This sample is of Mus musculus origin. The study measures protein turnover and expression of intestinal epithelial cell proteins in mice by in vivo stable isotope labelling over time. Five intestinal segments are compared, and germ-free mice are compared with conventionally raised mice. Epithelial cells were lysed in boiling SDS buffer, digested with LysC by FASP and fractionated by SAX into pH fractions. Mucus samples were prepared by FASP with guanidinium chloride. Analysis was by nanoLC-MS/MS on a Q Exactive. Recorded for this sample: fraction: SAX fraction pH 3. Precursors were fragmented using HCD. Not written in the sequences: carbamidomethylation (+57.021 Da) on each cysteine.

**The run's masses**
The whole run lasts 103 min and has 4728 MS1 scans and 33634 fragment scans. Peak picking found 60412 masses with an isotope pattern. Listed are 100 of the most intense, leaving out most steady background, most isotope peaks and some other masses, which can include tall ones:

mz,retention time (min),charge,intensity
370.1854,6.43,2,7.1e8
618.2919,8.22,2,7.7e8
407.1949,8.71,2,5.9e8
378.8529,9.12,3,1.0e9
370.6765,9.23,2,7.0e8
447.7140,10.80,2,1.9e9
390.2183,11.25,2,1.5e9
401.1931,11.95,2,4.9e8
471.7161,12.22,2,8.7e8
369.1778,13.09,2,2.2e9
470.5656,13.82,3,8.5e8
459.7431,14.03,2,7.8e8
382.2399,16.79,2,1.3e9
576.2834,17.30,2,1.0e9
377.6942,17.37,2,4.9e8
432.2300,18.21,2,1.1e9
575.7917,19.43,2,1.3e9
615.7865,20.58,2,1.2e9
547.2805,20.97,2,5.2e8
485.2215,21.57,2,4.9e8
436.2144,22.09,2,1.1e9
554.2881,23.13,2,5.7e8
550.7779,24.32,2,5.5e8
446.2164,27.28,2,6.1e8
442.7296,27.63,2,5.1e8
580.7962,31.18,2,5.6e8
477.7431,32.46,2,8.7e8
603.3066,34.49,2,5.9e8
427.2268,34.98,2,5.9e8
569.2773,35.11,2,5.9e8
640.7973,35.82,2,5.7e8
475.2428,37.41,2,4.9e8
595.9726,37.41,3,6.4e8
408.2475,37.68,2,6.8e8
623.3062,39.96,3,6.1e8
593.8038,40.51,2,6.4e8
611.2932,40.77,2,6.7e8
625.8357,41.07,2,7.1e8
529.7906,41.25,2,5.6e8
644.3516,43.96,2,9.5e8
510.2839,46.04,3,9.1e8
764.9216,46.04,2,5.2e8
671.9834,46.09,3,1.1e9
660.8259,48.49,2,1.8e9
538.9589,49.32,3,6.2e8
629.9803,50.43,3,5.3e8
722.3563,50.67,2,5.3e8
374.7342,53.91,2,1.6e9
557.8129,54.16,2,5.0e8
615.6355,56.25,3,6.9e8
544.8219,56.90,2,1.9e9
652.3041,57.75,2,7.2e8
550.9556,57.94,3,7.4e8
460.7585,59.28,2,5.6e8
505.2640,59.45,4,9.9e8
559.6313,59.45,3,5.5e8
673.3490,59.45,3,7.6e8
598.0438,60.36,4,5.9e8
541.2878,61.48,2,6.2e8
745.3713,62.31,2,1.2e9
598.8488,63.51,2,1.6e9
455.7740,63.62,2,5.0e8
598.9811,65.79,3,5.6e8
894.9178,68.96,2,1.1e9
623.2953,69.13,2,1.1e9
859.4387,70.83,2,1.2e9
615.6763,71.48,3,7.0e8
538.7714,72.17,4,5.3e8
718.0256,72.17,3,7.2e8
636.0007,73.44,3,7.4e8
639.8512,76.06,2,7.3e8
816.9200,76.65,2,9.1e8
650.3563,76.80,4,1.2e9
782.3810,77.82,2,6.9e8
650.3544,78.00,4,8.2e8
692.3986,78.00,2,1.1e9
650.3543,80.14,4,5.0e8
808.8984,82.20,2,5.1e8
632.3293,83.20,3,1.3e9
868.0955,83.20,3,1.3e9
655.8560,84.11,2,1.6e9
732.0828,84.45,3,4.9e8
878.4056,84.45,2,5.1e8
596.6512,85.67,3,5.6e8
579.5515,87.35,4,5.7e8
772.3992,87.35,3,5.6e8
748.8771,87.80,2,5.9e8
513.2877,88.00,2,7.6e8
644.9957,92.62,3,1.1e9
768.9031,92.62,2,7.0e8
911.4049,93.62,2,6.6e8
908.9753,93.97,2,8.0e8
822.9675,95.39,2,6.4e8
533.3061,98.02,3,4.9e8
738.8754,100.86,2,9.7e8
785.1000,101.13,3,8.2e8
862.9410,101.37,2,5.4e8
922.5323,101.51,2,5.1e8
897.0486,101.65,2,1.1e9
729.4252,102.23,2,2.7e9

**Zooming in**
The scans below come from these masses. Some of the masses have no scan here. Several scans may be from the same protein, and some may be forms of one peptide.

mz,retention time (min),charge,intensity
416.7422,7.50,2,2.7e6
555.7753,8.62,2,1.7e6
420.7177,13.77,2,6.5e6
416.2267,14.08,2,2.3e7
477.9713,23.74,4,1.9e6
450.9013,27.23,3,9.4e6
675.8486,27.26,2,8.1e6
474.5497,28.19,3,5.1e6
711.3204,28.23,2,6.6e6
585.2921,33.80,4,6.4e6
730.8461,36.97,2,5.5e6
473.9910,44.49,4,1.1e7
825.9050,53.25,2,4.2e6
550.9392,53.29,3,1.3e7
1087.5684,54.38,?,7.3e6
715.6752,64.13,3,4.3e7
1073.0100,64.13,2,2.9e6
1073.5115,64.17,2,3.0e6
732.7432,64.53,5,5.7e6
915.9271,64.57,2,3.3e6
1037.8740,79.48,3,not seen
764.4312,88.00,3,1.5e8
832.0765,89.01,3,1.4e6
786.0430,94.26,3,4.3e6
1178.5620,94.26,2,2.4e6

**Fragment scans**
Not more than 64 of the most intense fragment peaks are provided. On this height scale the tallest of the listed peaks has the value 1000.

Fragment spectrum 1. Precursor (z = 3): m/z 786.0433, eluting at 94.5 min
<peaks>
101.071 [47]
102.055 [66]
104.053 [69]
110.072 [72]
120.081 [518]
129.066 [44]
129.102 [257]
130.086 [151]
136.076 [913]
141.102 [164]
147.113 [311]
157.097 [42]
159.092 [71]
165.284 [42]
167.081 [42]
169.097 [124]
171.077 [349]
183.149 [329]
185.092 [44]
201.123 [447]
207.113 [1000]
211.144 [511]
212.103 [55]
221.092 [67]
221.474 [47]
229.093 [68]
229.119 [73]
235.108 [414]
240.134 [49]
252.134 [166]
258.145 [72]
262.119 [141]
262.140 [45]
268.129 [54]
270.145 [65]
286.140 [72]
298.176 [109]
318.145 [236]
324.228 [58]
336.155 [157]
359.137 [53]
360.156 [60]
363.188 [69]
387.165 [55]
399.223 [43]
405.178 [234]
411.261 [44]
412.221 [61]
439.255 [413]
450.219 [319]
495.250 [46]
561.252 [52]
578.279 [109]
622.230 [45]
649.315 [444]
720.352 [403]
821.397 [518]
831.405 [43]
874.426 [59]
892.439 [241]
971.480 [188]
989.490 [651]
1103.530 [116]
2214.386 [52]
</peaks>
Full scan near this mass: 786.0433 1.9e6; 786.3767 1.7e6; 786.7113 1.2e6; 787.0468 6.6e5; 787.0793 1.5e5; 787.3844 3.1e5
Peak labels: 101.071 imm. Q, 102.055 imm. E, 104.053 imm. M, 120.081 imm. F, 129.102 y1-H2O, 130.086 y1-NH3, 136.076 imm. Y, 141.102 int(PA-CO), 147.113 y1, 157.097 int(SP-CO), 167.081 int(SP-H2O), 169.097 int(PA), 183.149 int(PL-CO), 185.092 int(SP), 201.123 int(ID-CO), 207.113 a2, 211.144 int(PL), 212.103 int(NP), 229.093 int(NN), 229.119 int(ID), 235.108 b2, 252.134 int(PAT-H2O), 258.145 y2-H2O, 262.119 int(FN), 268.129 int(TSP-H2O), 270.145 int(PAT), 286.140 int(TSP), 298.176 int(SPL), 318.145 b3-H2O, 324.228 int(PLI), 336.155 b3, 360.156 int(IDM), 363.188 y3, 399.223 int(TSPL), 405.178 b4-H2O, 411.261 int(SPLI), 412.221 int(PATAA), 439.255 int(PLID), 450.219 y4, 495.250 y10++, 561.252 y5-NH3, 578.279 y5, 649.315 y6, 720.352 y7, 821.397 y8, 874.426 y9-H2O, 892.439 y9, 971.480 y10-H2O, 989.490 y10, 1103.530 y11
Sequences that fit:
1. AYTSPLIDMFNNPATAAQSSEK - 99%
From: BAR/IMD domain-containing adapter protein 2-like 1 (Baiap2l1, Q9DBJ3)

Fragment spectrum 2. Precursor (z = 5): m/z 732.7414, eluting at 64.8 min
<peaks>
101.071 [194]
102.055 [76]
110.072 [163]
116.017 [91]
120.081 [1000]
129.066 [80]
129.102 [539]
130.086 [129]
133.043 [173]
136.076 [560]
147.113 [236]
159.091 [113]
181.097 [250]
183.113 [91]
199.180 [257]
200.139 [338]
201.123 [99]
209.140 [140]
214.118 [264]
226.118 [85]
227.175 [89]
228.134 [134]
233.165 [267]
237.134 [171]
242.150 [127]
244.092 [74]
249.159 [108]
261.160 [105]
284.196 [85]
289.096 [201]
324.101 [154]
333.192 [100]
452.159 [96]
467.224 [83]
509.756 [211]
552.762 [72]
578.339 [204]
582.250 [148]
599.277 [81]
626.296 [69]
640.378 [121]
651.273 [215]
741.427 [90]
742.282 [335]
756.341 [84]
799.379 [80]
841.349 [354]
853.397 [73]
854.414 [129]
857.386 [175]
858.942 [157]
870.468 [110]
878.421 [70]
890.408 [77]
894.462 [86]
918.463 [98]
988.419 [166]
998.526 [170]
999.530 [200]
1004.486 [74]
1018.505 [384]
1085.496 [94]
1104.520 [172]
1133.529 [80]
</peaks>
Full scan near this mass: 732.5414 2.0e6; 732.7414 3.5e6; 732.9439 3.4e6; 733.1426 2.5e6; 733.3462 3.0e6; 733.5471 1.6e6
Peak labels: 101.071 imm. Q, 102.055 imm. E, 110.072 imm. H, 120.081 imm. F, 129.102 y1-H2O, 130.086 y1-NH3, 133.043 imm. C(cam), 136.076 imm. Y, 147.113 y1, 159.091 imm. W, 183.113 int(VT-H2O), 200.139 int(QV-CO), 201.123 int(VT), 209.140 a2, 228.134 int(QV), 233.165 int(FI-CO), 237.134 b2, 261.160 int(FI), 289.096 int(CQ), 324.101 int(YC), 452.159 int(YCQ), 467.224 b4, 509.756 y8++, 578.339 y4, 582.250 b5, 742.282 b6, 841.349 b7, 853.397 y20+++, 854.414 y13++, 918.463 y14++, 988.419 b8, 1004.486 y16++, 1018.505 y8, 1133.529 y9
Sequences that fit:
1. HVTEDCVFIYCQVGDKPYWKDPNNDFRQK as its M+1 isotope - 85%
2. HVTEDCVFIYCQ[+0.9840]VGDKPYWKDPNNDFRQK - 15%
From: Thioredoxin domain-containing protein 17 (Txndc17, Q9CQM5)

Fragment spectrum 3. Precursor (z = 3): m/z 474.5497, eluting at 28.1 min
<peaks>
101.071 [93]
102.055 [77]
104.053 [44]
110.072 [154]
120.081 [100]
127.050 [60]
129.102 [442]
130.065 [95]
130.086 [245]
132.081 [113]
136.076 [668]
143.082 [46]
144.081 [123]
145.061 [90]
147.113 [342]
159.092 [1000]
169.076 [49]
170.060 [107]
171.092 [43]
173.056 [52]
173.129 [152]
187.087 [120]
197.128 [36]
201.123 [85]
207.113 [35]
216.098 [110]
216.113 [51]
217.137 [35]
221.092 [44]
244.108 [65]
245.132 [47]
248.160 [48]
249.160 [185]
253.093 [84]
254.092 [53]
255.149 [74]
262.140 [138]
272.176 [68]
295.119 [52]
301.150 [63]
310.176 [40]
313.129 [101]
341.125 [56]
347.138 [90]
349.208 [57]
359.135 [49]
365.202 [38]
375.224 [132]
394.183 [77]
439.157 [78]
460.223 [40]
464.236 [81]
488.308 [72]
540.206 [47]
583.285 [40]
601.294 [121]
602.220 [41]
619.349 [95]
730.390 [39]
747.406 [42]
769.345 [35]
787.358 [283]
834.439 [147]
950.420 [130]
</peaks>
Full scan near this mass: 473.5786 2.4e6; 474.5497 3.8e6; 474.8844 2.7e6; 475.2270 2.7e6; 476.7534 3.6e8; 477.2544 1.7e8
Peak labels: 102.055 imm. E, 110.072 imm. H, 129.102 y1-H2O, 130.086 y1-NH3, 136.076 imm. Y, 145.061 a2, 147.113 y1, 159.092 imm. W, 173.056 b2, 216.113 int(GW-CO), 221.092 int(YG), 244.108 int(GW), 248.160 y2, 253.093 int(HD), 301.150 y5++, 341.125 b3-H2O, 349.208 y3, 359.135 b3, 394.183 y7++, 439.157 int(GEHD), 464.236 y4, 583.285 y5-H2O, 601.294 y5, 769.345 y7-H2O, 787.358 y7, 950.420 y8
Sequences that fit:
1. DGWLYGEHDTTK - 99%
From: BAR/IMD domain-containing adapter protein 2-like 1 (Baiap2l1, Q9DBJ3)
Another precursor seems to contribute: LSQMILDK, charge 2, m/z 474.27; its peaks: 201.123 b2, 262.140 y2, 375.224 y3, 460.223 b4, 488.308 y4, 619.349 y5, 747.406 y6, 834.439 y7

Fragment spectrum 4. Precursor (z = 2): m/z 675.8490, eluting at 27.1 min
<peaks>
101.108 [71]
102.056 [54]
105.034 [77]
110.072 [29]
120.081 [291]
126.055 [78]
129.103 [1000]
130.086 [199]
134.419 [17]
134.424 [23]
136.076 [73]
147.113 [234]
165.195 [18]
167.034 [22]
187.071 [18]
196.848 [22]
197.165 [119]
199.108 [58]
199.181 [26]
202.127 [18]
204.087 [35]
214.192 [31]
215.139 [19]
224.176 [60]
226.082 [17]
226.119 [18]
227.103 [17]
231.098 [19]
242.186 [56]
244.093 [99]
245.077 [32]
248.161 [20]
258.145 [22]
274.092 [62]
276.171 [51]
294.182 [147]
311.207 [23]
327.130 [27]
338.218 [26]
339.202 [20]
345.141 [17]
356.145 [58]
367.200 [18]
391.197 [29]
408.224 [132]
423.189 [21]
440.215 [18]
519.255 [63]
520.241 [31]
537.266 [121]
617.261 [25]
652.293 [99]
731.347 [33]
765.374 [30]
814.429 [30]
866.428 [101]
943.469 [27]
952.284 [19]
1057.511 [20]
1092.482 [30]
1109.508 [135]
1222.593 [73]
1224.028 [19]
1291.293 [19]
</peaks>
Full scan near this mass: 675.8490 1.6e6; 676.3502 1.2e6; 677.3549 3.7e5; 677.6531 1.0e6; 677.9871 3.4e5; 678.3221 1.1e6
Peak labels: 101.108 a1, 102.056 imm. E, 120.081 imm. F, 129.103 y1-H2O, 130.086 y1-NH3, 147.113 y1, 214.192 a2, 215.139 int(TL), 224.176 b2-H2O, 226.082 int(NE-H2O), 231.098 int(ET), 242.186 b2, 244.093 int(NE), 245.077 int(DE), 276.171 y2-H2O, 294.182 y2, 327.130 int(NET-H2O), 338.218 b3-H2O, 339.202 b3-NH3, 345.141 int(NET), 391.197 y3-NH3, 408.224 y3, 519.255 y4-H2O, 520.241 y4-NH3, 537.266 y4, 652.293 y5, 765.374 y6, 814.429 b7, 866.428 y7, 943.469 b8, 1057.511 b9, 1092.482 y9-NH3, 1109.508 y9, 1222.593 y10
Sequences that fit:
1. KLNETLDENFK - 99%
From: BAR/IMD domain-containing adapter protein 2-like 1 (Baiap2l1, Q9DBJ3)

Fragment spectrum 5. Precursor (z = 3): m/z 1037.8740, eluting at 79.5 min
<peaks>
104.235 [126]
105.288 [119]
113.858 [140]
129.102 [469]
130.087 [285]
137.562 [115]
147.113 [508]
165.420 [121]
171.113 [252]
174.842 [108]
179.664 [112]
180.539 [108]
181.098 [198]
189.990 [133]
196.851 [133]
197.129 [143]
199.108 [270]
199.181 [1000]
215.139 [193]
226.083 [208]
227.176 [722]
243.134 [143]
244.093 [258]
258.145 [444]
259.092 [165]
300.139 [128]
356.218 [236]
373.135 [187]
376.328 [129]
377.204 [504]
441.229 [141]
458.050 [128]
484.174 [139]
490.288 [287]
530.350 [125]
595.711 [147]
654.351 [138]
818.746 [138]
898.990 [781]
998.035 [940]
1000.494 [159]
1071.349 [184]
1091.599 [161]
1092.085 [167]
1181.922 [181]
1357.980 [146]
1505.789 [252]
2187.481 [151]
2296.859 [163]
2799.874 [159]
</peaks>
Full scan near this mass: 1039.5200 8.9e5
Peak labels: 129.102 y1-H2O, 130.087 y1-NH3, 147.113 y1, 171.113 int(PT-CO), 181.098 int(PT-H2O), 197.129 int(VP), 199.108 int(PT), 199.181 a2, 215.139 int(LT), 226.083 int(EN-H2O), 227.176 b2, 243.134 int(LE), 244.093 int(EN), 258.145 y2-H2O, 259.092 int(EE), 356.218 b3, 373.135 int(EEN), 377.204 y3, 490.288 y4, 898.990 y17++, 998.035 y19++
Sequences that fit:
1. LLEENEAMSVPTPSPAPVRSISTVDLTEK as its M+1 isotope - 90%
From: BAR/IMD domain-containing adapter protein 2-like 1 (Baiap2l1, Q9DBJ3)

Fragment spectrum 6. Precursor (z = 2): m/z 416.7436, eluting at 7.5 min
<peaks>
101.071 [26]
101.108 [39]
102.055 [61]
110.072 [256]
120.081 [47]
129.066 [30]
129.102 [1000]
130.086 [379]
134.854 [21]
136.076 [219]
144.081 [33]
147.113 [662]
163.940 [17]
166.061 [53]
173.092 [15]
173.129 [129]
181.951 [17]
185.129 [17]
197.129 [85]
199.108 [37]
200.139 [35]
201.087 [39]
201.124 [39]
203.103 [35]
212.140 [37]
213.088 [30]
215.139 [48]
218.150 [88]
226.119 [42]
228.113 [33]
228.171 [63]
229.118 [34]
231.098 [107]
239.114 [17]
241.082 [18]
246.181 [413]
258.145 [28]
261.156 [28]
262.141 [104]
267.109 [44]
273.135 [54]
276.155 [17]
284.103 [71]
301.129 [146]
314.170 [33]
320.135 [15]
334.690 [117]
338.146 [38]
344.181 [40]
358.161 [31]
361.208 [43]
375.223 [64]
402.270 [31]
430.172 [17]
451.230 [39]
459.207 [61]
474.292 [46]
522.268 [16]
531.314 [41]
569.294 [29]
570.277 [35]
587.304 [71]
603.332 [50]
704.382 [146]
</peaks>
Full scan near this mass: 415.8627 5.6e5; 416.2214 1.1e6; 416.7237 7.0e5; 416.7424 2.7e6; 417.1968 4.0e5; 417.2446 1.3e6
Peak labels: 101.108 a1, 102.055 imm. E, 129.102 y1-H2O, 130.086 y1-NH3, 147.113 y1, 212.140 b2-H2O, 228.171 y2-H2O, 246.181 y2, 344.181 y3-NH3, 358.161 int(ELD), 361.208 y3, 459.207 int(TELD), 474.292 y4, 569.294 b5-H2O, 570.277 b5-NH3, 587.304 b5, 603.332 y5, 704.382 y6
Sequences that fit:
1. KTELDVK - 99%
From: BAR/IMD domain-containing adapter protein 2-like 1 (Baiap2l1, Q9DBJ3)

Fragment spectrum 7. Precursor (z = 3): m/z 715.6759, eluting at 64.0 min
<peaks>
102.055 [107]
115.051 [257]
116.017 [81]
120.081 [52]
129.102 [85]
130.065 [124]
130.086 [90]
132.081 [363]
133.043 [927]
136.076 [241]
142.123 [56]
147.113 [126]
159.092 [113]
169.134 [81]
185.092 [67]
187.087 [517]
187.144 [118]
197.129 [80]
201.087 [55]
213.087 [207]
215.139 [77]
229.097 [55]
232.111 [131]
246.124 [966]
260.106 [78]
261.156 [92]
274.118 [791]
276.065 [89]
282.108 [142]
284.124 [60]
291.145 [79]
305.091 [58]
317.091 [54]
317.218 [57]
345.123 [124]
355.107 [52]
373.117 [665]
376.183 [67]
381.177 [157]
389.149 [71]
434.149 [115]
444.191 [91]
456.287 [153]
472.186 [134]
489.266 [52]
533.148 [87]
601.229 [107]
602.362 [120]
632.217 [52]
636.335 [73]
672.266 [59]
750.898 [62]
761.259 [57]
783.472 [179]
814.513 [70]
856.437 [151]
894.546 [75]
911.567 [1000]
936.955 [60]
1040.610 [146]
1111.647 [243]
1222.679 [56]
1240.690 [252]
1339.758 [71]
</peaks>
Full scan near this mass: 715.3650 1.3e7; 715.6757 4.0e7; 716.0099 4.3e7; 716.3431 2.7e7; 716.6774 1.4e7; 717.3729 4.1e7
Peak labels: 102.055 imm. E, 129.102 y1-H2O, 130.086 y1-NH3, 133.043 imm. C(cam), 147.113 y1, 159.092 imm. W, 169.134 int(PV-CO), 185.092 int(PD-CO), 197.129 int(PV), 201.087 int(EA), 213.087 int(PD), 232.111 int(CV-CO), 246.124 a2, 260.106 int(CV), 274.118 b2, 276.065 int(DC), 317.218 y3, 373.117 int(CPD), 389.149 int(CVE), 434.149 b3, 456.287 y8++, 472.186 int(PDCV), 533.148 int(CPDC), 601.229 int(PDCVE), 602.362 y5, 672.266 int(PDCVEA), 814.513 y7, 856.437 y15++, 894.546 y8-NH3, 911.567 y8, 1040.610 y9, 1111.647 y10, 1222.679 y11-H2O, 1240.690 y11, 1339.758 y12
Sequences that fit:
1. SWCPDCVEAEPVIREGLK - 99%
From: Thioredoxin domain-containing protein 17 (Txndc17, Q9CQM5)
Another precursor seems to contribute: LTYSTEVFLDGGK, charge 2, m/z 715.37; its peaks: 215.139 b2, 261.156 y3, 376.183 y4, 489.266 y5, 636.335 y6

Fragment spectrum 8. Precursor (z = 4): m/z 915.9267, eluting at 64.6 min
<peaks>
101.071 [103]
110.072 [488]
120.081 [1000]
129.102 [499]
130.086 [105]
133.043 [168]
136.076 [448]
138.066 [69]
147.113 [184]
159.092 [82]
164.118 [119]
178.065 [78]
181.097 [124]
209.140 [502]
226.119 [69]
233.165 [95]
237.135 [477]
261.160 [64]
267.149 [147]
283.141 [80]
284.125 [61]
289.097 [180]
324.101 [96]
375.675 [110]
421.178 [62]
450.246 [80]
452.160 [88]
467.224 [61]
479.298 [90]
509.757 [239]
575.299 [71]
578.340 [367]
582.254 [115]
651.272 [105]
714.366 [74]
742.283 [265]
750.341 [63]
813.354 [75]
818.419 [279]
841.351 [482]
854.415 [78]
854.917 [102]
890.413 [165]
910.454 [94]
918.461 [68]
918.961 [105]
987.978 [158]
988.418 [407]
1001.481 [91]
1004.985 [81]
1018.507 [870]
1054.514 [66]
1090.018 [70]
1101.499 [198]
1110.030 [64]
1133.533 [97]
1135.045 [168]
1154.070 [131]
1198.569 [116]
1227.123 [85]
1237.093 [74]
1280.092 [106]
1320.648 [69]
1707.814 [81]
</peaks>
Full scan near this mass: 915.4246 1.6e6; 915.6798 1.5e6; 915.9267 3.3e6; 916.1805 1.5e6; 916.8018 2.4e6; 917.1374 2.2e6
Peak labels: 101.071 imm. Q, 110.072 imm. H, 120.081 imm. F, 129.102 y1-H2O, 130.086 y1-NH3, 133.043 imm. C(cam), 136.076 imm. Y, 147.113 y1, 159.092 imm. W, 209.140 a2, 233.165 int(FI-CO), 237.135 b2, 261.160 int(FI), 289.097 int(CQ), 324.101 int(YC), 421.178 b7++, 452.160 int(YCQ), 467.224 b4, 509.757 y8++, 575.299 int(KPYW), 578.340 y4, 582.254 b5, 742.283 b6, 813.354 a7, 841.351 b7, 854.415 y13++, 854.917 y13++ isotope, 918.461 y14++, 918.961 y14++ isotope, 988.418 b8, 1001.481 y8-NH3, 1018.507 y8, 1101.499 b9, 1133.533 y9, 1707.814 y13
Sequences that fit:
1. HVTEDCVFIYCQVGDKPYWKDPNNDFRQK as its M+2 isotope - 50%
2. HVTEDCVFIYCQ[+0.9840]VGDKPYWKDPNNDFRQK as its M+1 isotope - 40%
From: Thioredoxin domain-containing protein 17 (Txndc17, Q9CQM5)

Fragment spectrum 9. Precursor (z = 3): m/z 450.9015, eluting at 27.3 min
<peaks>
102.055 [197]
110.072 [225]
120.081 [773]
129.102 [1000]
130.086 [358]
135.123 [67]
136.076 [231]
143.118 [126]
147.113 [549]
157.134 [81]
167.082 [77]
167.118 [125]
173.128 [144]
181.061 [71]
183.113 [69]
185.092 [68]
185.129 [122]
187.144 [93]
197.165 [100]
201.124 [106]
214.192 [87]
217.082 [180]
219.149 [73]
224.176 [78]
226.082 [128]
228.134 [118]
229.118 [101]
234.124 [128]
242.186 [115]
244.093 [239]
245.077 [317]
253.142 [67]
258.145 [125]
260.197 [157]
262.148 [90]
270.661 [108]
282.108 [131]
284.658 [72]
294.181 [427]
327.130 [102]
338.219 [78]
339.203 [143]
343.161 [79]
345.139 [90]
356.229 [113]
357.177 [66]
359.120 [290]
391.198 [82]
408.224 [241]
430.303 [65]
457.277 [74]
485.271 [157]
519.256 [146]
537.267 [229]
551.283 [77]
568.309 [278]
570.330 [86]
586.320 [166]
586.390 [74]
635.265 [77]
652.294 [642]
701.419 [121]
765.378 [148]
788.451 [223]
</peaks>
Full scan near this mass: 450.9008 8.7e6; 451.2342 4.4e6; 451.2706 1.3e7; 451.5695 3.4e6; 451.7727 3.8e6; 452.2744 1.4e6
The same neutral mass as scan 4, in a different charge state and at about the same time. Shared peaks include scan 4's b2, y1, y2, y3, y4, y5 and y6.
Peak labels: 102.055 imm. E, 120.081 imm. F, 129.102 y1-H2O, 130.086 y1-NH3, 147.113 y1, 214.192 a2, 217.082 int(DE-CO), 224.176 b2-H2O, 226.082 int(NE-H2O), 228.134 int(LN), 229.118 int(LD), 242.186 b2, 244.093 int(NE), 245.077 int(DE), 284.658 b5-H2O++, 294.181 y2, 327.130 int(NET-H2O), 338.219 b3-H2O, 339.203 b3-NH3, 345.139 int(NET), 356.229 b3, 357.177 int(LNE), 359.120 int(DEN), 391.198 y3-NH3, 408.224 y3, 457.277 a4, 485.271 b4, 519.256 y4-H2O, 537.267 y4, 568.309 b5-H2O, 586.320 b5, 635.265 y5-NH3, 652.294 y5, 765.378 y6
Sequences that fit:
1. KLNETLDENFK - 99%
From: BAR/IMD domain-containing adapter protein 2-like 1 (Baiap2l1, Q9DBJ3)
Another precursor seems to contribute: LSDGVAVLK, charge 2, m/z 451.27; its peaks: 201.124 b2, 260.197 y2, 430.303 y4, 586.390 y6, 701.419 y7, 788.451 y8

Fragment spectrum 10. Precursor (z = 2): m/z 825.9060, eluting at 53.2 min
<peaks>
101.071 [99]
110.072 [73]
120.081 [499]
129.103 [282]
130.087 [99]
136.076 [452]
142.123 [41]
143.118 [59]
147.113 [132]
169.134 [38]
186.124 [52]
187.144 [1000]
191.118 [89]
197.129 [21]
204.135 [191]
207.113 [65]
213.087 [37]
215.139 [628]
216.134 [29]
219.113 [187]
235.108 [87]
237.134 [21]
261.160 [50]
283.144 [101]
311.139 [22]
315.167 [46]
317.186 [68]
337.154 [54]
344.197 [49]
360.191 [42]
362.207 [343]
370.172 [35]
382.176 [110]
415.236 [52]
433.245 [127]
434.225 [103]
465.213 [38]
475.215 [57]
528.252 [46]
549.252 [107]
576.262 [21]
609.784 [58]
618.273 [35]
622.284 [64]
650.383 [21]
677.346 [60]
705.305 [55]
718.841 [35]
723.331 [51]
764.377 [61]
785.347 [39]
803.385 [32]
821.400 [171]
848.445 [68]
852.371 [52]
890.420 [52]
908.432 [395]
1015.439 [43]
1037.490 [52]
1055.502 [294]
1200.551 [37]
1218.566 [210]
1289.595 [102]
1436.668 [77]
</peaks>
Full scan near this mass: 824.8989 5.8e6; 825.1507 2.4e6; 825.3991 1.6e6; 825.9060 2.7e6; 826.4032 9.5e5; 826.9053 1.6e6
Peak labels: 120.081 imm. F, 129.103 y1-H2O, 130.087 y1-NH3, 136.076 imm. Y, 147.113 y1, 186.124 y2-H2O, 187.144 a2, 191.118 int(FA-CO), 197.129 b2-H2O, 204.135 y2, 207.113 int(AY-CO), 215.139 b2, 216.134 int(SK), 219.113 int(FA), 235.108 int(AY), 261.160 int(IF), 283.144 int(YF-CO), 311.139 int(YF), 315.167 y3-H2O, 344.197 b3-H2O, 360.191 int(SGSK), 362.207 b3, 382.176 int(FAY), 415.236 b4-H2O, 433.245 b4, 434.225 y4, 528.252 y10++, 549.252 y5, 609.784 y11++, 677.346 y6, 718.841 y13++, 764.377 y7, 803.385 y8-H2O, 821.400 y8, 890.420 y9-H2O, 908.432 y9, 1037.490 y10-H2O, 1055.502 y10, 1200.551 b11-NH3, 1218.566 y11, 1289.595 y12, 1436.668 y13
Sequences that fit:
1. TIFAYFSGSKDTEGK - 99%
From: Thioredoxin domain-containing protein 17 (Txndc17, Q9CQM5)

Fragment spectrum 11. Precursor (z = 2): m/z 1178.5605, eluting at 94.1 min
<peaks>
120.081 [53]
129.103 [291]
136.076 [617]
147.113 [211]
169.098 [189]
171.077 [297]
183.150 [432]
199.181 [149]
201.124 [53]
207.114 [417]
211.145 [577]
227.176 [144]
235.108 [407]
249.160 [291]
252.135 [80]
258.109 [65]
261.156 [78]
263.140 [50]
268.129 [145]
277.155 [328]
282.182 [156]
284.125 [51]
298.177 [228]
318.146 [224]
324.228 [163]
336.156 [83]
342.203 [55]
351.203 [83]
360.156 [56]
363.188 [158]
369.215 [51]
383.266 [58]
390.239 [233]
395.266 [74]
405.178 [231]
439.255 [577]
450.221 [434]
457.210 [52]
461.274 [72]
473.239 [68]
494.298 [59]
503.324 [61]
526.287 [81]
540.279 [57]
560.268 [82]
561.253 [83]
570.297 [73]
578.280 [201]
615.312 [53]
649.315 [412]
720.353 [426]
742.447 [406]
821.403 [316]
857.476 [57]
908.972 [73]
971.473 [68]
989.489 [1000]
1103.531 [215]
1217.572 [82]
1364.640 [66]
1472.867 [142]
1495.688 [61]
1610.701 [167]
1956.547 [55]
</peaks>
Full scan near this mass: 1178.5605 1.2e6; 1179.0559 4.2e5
Same neutral mass as scan 1, in a different charge state and at about the same time. Recurring here: scan 1's y3, y4, y5, y6, y7, y8, y10 and y11.
Peak labels: 120.081 imm. F, 129.103 y1-H2O, 136.076 imm. Y, 147.113 y1, 169.098 int(PA), 183.150 int(PL-CO), 199.181 int(LI-CO), 207.114 a2, 211.145 int(PL), 227.176 int(LI), 235.108 b2, 298.177 int(SPL), 318.146 b3-H2O, 324.228 int(PLI), 336.156 b3, 342.203 int(LID), 360.156 int(IDM), 363.188 y3, 405.178 b4-H2O, 439.255 int(PLID), 450.221 y4, 540.279 int(PATAAQ), 560.268 y5-H2O, 561.253 y5-NH3, 570.297 int(PLIDM), 578.280 y5, 615.312 b6-H2O, 649.315 y6, 720.353 y7, 821.403 y8, 971.473 y10-H2O, 989.489 y10, 1103.531 y11, 1217.572 y12, 1364.640 y13, 1495.688 y14, 1610.701 y15
Sequences that fit:
1. AYTSPLIDMFNNPATAAQSSEK - 99%
From: BAR/IMD domain-containing adapter protein 2-like 1 (Baiap2l1, Q9DBJ3)

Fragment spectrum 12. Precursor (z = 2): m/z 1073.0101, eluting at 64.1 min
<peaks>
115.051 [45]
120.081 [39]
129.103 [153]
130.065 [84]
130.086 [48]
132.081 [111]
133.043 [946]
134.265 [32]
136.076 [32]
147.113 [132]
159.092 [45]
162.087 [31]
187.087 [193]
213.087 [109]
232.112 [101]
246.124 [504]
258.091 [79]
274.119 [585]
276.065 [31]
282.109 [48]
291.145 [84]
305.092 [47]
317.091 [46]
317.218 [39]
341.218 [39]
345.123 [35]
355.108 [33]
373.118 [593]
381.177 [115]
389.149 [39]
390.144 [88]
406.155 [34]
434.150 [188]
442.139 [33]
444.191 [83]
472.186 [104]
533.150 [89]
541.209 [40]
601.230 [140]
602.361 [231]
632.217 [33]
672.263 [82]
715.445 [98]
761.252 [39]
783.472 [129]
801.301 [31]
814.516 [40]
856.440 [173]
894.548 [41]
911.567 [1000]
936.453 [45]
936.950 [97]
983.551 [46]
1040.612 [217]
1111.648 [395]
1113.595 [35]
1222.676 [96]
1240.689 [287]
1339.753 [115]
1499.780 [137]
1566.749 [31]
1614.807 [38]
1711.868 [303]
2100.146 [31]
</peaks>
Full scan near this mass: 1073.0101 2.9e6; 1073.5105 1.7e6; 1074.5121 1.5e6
The same neutral mass as scan 7, at another charge and at about the same time. Shared peaks include scan 7's y5, y7, y8, y9, y10, y11, y12 and y15++.
Peak labels: 129.103 y1-H2O, 130.086 y1-NH3, 133.043 imm. C(cam), 147.113 y1, 159.092 imm. W, 213.087 int(PD), 246.124 a2, 258.091 int(CP), 274.119 b2, 276.065 int(DC), 317.218 y3, 373.118 int(CPD), 389.149 int(CVE), 406.155 a3, 434.150 b3, 472.186 int(PDCV), 533.150 int(CPDC), 601.230 int(PDCVE), 602.361 y5, 672.263 int(PDCVEA), 715.445 y6, 814.516 y7, 856.440 y15++, 894.548 y8-NH3, 911.567 y8, 936.453 y16++, 936.950 y16++ isotope, 1040.612 y9, 1111.648 y10, 1222.676 y11-H2O, 1240.689 y11, 1339.753 y12, 1499.780 y13, 1614.807 y14, 1711.868 y15
Sequences that fit:
1. SWCPDCVEAEPVIREGLK - 99%
From: Thioredoxin domain-containing protein 17 (Txndc17, Q9CQM5)

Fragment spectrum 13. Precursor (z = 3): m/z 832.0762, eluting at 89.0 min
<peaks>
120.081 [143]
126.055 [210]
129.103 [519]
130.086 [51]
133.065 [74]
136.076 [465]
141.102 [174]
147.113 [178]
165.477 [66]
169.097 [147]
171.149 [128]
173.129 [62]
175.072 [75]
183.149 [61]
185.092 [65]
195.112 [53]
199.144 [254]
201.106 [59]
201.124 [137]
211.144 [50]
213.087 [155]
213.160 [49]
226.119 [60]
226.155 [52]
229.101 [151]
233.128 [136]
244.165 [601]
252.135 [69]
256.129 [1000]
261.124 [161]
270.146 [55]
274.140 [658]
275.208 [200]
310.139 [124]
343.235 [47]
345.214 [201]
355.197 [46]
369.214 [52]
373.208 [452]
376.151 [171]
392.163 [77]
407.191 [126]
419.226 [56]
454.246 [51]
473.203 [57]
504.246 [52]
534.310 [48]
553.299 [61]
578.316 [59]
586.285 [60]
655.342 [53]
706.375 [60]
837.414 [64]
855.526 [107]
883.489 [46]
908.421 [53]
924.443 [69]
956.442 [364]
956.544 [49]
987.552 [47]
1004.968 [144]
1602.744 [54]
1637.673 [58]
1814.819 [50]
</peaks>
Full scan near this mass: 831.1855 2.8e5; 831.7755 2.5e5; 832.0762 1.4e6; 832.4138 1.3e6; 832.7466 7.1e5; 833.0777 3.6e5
Peak labels: 129.103 y1-H2O, 130.086 y1-NH3, 136.076 imm. Y, 147.113 y1, 171.149 int(VV-CO), 173.129 int(LS-CO), 175.072 b2, 183.149 int(IP-CO), 185.092 int(PD-CO), 195.112 int(PP), 199.144 int(VV), 201.124 int(LS), 211.144 int(IP), 213.087 int(PD), 213.160 int(VI), 256.129 b3-H2O, 274.140 b3, 275.208 y2, 310.139 int(PPD), 345.214 a4, 355.197 b4-H2O, 373.208 b4, 376.151 int(PDY), 407.191 int(PPPD), 473.203 int(PPDY), 578.316 y5, 586.285 int(PPDYL), 706.375 y7, 837.414 y8, 924.443 y9, 956.442 y17++, 1004.968 y18++, 1602.744 y14, 1814.819 y16
Sequences that fit:
1. SSVVIPPPDYLECLSMGATSDKK - 99%
From: BAR/IMD domain-containing adapter protein 2-like 1 (Baiap2l1, Q9DBJ3)

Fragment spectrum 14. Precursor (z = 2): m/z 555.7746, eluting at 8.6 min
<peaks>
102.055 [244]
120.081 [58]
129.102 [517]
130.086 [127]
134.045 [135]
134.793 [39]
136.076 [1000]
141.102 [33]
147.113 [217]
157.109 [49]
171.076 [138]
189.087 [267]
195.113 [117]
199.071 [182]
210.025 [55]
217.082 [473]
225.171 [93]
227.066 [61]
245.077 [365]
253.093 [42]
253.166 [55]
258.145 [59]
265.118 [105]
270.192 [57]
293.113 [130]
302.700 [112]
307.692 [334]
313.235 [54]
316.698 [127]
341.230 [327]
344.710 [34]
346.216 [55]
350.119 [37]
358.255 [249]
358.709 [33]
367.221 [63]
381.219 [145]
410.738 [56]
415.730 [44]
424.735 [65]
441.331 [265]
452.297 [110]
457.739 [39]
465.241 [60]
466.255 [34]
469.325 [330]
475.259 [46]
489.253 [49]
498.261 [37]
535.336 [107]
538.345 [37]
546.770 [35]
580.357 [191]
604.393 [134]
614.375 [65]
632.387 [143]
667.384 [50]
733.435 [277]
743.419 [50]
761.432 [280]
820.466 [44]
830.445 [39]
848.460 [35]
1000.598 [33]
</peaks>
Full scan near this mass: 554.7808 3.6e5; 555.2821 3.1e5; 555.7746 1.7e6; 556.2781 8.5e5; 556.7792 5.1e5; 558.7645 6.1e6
Peak labels: 102.055 imm. E, 134.045 y1, 136.076 imm. Y, 189.087 int(ES-CO), 199.071 int(ES-H2O), 217.082 int(ES), 245.077 y2-H2O, 253.166 b2-NH3, 265.118 int(YE-CO), 270.192 b2, 293.113 int(YE), 307.692 b5-H2O++, 313.235 a3, 316.698 b5++, 341.230 b3, 350.119 y3, 381.219 b6++, 415.730 b7-H2O++, 424.735 b7++, 441.331 a4, 452.297 b4-NH3, 469.325 b4, 489.253 b8++, 546.770 precursor-H2O++, 604.393 a5, 614.375 b5-H2O, 632.387 b5, 733.435 a6, 743.419 b6-H2O, 761.432 b6, 820.466 a7, 830.445 b7-H2O, 848.460 b7
Sequences that fit:
1. RLAKYESED - 99%
From: Leucine zipper transcription factor-like protein 1 (Lztfl1, Q9JHQ5)

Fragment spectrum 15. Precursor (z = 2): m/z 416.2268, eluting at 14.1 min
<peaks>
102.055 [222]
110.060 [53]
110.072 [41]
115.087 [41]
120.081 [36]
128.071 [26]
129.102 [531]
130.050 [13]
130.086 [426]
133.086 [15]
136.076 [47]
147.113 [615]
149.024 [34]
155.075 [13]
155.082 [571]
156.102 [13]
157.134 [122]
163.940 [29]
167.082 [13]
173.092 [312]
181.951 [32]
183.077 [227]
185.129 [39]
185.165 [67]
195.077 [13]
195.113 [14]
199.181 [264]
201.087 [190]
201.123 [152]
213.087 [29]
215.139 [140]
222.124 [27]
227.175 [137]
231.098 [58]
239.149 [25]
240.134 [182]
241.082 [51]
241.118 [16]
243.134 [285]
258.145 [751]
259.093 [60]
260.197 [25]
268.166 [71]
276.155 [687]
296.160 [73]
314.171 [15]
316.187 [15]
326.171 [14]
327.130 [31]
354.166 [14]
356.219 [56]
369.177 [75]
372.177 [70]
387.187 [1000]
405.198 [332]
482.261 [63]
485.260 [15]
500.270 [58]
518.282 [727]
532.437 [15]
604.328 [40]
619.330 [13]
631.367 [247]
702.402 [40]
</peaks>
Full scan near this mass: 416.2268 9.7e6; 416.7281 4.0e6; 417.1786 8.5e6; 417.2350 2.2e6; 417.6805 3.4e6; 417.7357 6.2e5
Peak labels: 102.055 a1, 129.102 y1-H2O, 130.086 y1-NH3, 147.113 y1, 157.134 int(AL-CO), 173.092 a2, 183.077 b2-H2O, 185.129 int(AL), 199.181 int(LL-CO), 201.087 b2, 215.139 int(LE-CO), 227.175 int(LL), 231.098 int(EE-CO), 241.082 int(EE-H2O), 243.134 int(LE), 258.145 y2-H2O, 259.093 int(EE), 276.155 y2, 296.160 b3-H2O, 314.171 b3, 316.187 y5++, 354.166 int(LEE-H2O), 356.219 int(LLE), 372.177 int(LEE), 387.187 y3-H2O, 405.198 y3, 485.260 int(LLEE), 500.270 y4-H2O, 518.282 y4, 631.367 y5, 702.402 y6
Sequences that fit:
1. EALLEEK - 98%
From: BAR/IMD domain-containing adapter protein 2-like 1 (Baiap2l1, Q9DBJ3) (or a close relative)

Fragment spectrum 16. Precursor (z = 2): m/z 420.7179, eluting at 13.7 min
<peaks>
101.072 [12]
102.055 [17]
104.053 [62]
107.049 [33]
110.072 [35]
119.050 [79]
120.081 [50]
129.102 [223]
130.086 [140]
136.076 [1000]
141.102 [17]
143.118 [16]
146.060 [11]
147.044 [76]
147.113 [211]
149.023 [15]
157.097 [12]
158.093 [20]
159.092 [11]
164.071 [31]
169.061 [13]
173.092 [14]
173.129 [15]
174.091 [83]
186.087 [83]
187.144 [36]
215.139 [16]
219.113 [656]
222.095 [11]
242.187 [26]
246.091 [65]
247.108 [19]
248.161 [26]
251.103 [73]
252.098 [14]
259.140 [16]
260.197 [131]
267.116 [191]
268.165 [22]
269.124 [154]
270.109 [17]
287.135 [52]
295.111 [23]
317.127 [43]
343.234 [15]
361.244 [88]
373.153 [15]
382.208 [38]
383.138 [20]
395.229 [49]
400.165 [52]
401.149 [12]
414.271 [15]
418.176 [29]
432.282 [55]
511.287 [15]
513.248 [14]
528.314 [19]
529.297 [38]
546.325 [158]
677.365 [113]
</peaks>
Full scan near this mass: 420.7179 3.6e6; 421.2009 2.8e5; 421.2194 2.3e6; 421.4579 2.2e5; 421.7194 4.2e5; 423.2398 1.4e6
Peak labels: 104.053 imm. M, 129.102 y1-H2O, 130.086 y1-NH3, 136.076 imm. Y, 147.113 y1, 158.093 int(NA-CO), 173.092 int(AT), 186.087 int(NA), 187.144 int(TL-CO), 215.139 int(TL), 242.187 y2-H2O, 246.091 int(MN), 260.197 y2, 267.116 a2, 269.124 int(NAT-H2O), 287.135 int(NAT), 295.111 b2, 317.127 int(MNA), 343.234 y3-H2O, 361.244 y3, 414.271 y4-H2O, 418.176 int(MNAT), 432.282 y4, 528.314 y5-H2O, 529.297 y5-NH3, 546.325 y5, 677.365 y6
Sequences that fit:
1. YMNATLK - 99%
From: BAR/IMD domain-containing adapter protein 2-like 1 (Baiap2l1, Q9DBJ3)

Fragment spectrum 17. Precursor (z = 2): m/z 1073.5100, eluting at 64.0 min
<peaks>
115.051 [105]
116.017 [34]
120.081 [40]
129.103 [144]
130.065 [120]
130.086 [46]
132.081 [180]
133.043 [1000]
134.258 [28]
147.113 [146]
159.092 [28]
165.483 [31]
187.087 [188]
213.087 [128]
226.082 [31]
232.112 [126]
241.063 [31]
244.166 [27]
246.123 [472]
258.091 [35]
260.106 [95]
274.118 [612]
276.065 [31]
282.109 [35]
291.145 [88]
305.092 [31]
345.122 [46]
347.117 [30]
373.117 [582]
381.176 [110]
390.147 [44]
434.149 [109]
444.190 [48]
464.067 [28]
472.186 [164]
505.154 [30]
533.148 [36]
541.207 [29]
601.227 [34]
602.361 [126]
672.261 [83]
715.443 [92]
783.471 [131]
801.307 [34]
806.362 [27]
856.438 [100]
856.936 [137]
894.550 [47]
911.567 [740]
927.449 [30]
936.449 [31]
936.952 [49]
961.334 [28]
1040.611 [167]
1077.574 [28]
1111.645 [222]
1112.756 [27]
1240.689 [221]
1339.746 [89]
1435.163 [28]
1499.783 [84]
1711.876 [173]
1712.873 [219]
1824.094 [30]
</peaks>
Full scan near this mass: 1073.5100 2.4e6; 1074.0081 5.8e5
Peak labels: 129.103 y1-H2O, 130.086 y1-NH3, 133.043 imm. C(cam), 147.113 y1, 159.092 imm. W, 213.087 int(PD), 232.112 int(CV-CO), 246.123 a2, 258.091 int(CP), 260.106 int(CV), 274.118 b2, 276.065 int(DC), 347.117 int(WC), 373.117 int(CPD), 434.149 b3, 472.186 int(PDCV), 533.148 int(CPDC), 601.227 int(PDCVE), 602.361 y5, 672.261 int(PDCVEA), 715.443 y6, 856.438 y15++, 856.936 y15++ isotope, 911.567 y8, 927.449 y16-H2O++, 936.449 y16++, 936.952 y16++ isotope, 1040.611 y9, 1111.645 y10, 1240.689 y11, 1339.746 y12, 1499.783 y13, 1711.876 y15, 1712.873 y15 isotope
Sequences that fit:
1. SWCPDCVEAEPVIREGLK as its M+1 isotope - 99%
From: Thioredoxin domain-containing protein 17 (Txndc17, Q9CQM5)

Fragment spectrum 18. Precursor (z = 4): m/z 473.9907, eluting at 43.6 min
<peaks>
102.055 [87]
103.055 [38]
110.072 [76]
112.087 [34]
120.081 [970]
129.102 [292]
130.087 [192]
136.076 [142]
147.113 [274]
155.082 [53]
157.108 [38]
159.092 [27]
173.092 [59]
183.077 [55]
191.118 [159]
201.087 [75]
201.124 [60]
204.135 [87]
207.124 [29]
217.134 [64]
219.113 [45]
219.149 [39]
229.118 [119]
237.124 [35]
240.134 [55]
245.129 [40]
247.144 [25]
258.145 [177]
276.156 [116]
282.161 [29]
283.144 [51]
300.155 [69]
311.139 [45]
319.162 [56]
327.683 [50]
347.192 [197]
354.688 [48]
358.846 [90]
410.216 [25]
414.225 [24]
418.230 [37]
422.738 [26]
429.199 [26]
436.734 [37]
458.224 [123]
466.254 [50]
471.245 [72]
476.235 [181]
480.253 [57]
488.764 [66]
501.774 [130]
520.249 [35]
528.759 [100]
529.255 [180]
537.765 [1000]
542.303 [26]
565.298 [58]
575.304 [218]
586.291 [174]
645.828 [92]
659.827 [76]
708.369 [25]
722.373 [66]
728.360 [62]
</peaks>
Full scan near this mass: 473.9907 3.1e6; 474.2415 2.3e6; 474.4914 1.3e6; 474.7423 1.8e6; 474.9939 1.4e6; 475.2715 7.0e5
Peak labels: 102.055 imm. E, 110.072 imm. H, 112.087 imm. R-NH3, 120.081 imm. F, 129.102 y1-H2O, 130.087 y1-NH3, 147.113 y1, 173.092 int(EA-CO), 183.077 int(EA-H2O), 191.118 int(AF-CO), 201.087 int(EA), 201.124 int(VE-CO), 217.134 int(PF-CO), 219.113 int(AF), 219.149 int(FV-CO), 229.118 int(VE), 245.129 int(PF), 247.144 int(FV), 258.145 y2-H2O, 276.156 y2, 300.155 int(VEA), 327.683 b5++, 347.192 y3, 354.688 b6-NH3++, 358.846 b9+++, 410.216 y7++, 429.199 int(VEAE), 436.734 b7++, 458.224 y4-H2O, 471.245 b8-H2O++, 476.235 y4, 480.253 b8++, 528.759 b9-H2O++, 529.255 b9-NH3++, 537.765 b9++, 575.304 y5, 586.291 b10++, 659.827 b11++, 708.369 b6-NH3, 722.373 y6
Sequences that fit:
1. RFHGRAFSDPFVEAEK - 99%
From: Heat shock 70 kDa protein 4 (Hspa4, Q61316)

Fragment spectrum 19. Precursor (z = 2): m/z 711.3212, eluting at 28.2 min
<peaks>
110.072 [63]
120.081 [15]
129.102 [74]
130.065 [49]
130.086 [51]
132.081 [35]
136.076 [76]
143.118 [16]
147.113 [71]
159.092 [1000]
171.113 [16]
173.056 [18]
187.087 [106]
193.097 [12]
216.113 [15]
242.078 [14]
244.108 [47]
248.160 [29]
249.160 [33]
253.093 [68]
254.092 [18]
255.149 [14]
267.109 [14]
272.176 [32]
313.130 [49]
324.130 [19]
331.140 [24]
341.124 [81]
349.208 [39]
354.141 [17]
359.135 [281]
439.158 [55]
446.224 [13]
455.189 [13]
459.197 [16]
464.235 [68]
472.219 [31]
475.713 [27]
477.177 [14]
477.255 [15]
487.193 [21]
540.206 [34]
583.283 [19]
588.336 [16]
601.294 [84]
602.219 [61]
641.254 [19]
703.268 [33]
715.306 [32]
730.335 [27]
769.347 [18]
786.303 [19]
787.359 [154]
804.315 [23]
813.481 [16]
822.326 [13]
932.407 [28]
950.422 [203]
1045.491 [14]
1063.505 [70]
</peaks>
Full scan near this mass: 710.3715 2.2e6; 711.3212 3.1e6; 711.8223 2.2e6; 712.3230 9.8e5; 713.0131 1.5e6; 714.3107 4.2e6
The same neutral mass as scan 3, at another charge and at about the same time. The peaks in common include that scan's b3, y1, y2, y3, y4, y5, y7 and y8.
Peak labels: 110.072 imm. H, 129.102 y1-H2O, 130.086 y1-NH3, 136.076 imm. Y, 147.113 y1, 159.092 imm. W, 173.056 b2, 216.113 int(GW-CO), 244.108 int(GW), 248.160 y2, 253.093 int(HD), 267.109 int(EH), 324.130 int(GEH), 331.140 a3, 341.124 b3-H2O, 349.208 y3, 354.141 int(HDT), 359.135 b3, 439.158 int(GEHD), 446.224 y4-H2O, 455.189 int(HDTT), 464.235 y4, 472.219 b4, 475.713 y8++, 487.193 int(YGEH), 583.283 y5-H2O, 601.294 y5, 730.335 y6, 769.347 y7-H2O, 787.359 y7, 932.407 y8-H2O, 950.422 y8, 1045.491 y9-H2O, 1063.505 y9
Sequences that fit:
1. DGWLYGEHDTTK - 99%
From: BAR/IMD domain-containing adapter protein 2-like 1 (Baiap2l1, Q9DBJ3)

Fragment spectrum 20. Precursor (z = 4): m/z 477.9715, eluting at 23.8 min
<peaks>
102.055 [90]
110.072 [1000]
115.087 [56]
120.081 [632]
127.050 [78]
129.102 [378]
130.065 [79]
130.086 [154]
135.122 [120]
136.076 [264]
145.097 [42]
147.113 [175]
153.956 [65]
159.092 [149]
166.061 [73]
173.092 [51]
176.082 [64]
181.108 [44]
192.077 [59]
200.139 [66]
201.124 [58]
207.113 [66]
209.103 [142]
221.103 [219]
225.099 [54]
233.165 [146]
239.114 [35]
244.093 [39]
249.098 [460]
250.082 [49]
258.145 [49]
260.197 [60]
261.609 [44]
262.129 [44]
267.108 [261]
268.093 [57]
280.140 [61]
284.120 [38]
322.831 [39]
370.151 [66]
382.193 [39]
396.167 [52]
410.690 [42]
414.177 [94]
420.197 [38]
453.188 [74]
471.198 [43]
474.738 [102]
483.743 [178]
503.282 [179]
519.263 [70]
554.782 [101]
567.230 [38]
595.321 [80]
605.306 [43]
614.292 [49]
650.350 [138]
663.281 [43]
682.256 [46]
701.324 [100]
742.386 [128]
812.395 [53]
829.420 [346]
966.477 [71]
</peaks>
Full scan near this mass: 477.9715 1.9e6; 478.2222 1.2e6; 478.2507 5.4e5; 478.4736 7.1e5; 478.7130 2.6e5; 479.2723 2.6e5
Peak labels: 102.055 a1, 110.072 imm. H, 120.081 imm. F, 129.102 y1-H2O, 130.086 y1-NH3, 136.076 imm. Y, 145.097 int(TA-CO), 147.113 y1, 173.092 int(TA), 181.108 int(AH-CO), 209.103 int(AH), 225.099 int(HS), 239.114 a2, 249.098 b2-H2O, 258.145 y2-H2O, 267.108 b2, 280.140 int(AAH), 284.120 b5-H2O++, 322.831 y7+++, 396.167 b3-H2O, 414.177 b3, 453.188 b4-H2O, 471.198 b4, 474.738 y7-H2O++, 483.743 y7++, 519.263 y8++, 554.782 y9++, 567.230 b5-H2O, 595.321 y4, 605.306 y10++, 682.256 b6-H2O, 742.386 y5, 812.395 y6-NH3, 829.420 y6, 966.477 y7
Sequences that fit:
1. EHFGNDTAAHSFYREK - 99%
From: F-box only protein 25 (Fbxo25, Q9D2Y6)

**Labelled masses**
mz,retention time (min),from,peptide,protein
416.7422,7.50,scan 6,KTELDVK,Baiap2l1
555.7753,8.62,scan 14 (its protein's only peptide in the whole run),RLAKYESED,Lztfl1 (rests on one peptide)
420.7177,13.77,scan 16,YMNATLK,Baiap2l1
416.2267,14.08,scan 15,EALLEEK,Baiap2l1 (or a close relative)
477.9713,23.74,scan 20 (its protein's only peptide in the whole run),EHFGNDTAAHSFYREK,Fbxo25 (rests on one peptide)
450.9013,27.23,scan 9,KLNETLDENFK,Baiap2l1
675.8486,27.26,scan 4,KLNETLDENFK,Baiap2l1
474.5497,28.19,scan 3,DGWLYGEHDTTK,Baiap2l1
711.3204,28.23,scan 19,DGWLYGEHDTTK,Baiap2l1
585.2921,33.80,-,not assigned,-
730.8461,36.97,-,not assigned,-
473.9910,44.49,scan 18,RFHGRAFSDPFVEAEK,Hspa4
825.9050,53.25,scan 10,TIFAYFSGSKDTEGK,Txndc17
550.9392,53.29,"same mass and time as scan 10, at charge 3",TIFAYFSGSKDTEGK,Txndc17
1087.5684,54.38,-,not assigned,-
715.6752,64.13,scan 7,SWCPDCVEAEPVIREGLK,Txndc17
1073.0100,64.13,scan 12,SWCPDCVEAEPVIREGLK,Txndc17
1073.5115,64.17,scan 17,SWCPDCVEAEPVIREGLK as its M+1 isotope,Txndc17
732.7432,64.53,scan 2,HVTEDCVFIYCQVGDKPYWKDPNNDFRQK as its M+1 isotope,Txndc17
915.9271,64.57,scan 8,HVTEDCVFIYCQVGDKPYWKDPNNDFRQK as its M+2 isotope (uncertain),Txndc17
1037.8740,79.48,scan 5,LLEENEAMSVPTPSPAPVRSISTVDLTEK as its M+1 isotope,Baiap2l1
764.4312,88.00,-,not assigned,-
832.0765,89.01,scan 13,SSVVIPPPDYLECLSMGATSDKK,Baiap2l1
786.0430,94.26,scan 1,AYTSPLIDMFNNPATAAQSSEK,Baiap2l1
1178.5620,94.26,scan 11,AYTSPLIDMFNNPATAAQSSEK,Baiap2l1

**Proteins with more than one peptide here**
- Scans 1, 3, 4, 5, 6, 9, 11, 13, 15, 16 and 19: 8 peptides of BAR/IMD domain-containing adapter protein 2-like 1 (Baiap2l1, Q9DBJ3). These scans cover residues 84-94, 107-120, 184-190, 292-313, 377-388 and 400-451 of its 514 residues. 1 of the peptides could also come from a close relative.
- Scans 2, 7, 8, 10, 12 and 17: 3 peptides of Thioredoxin domain-containing protein 17 (Txndc17, Q9CQM5). These scans cover residues 26-87 of its 123 residues.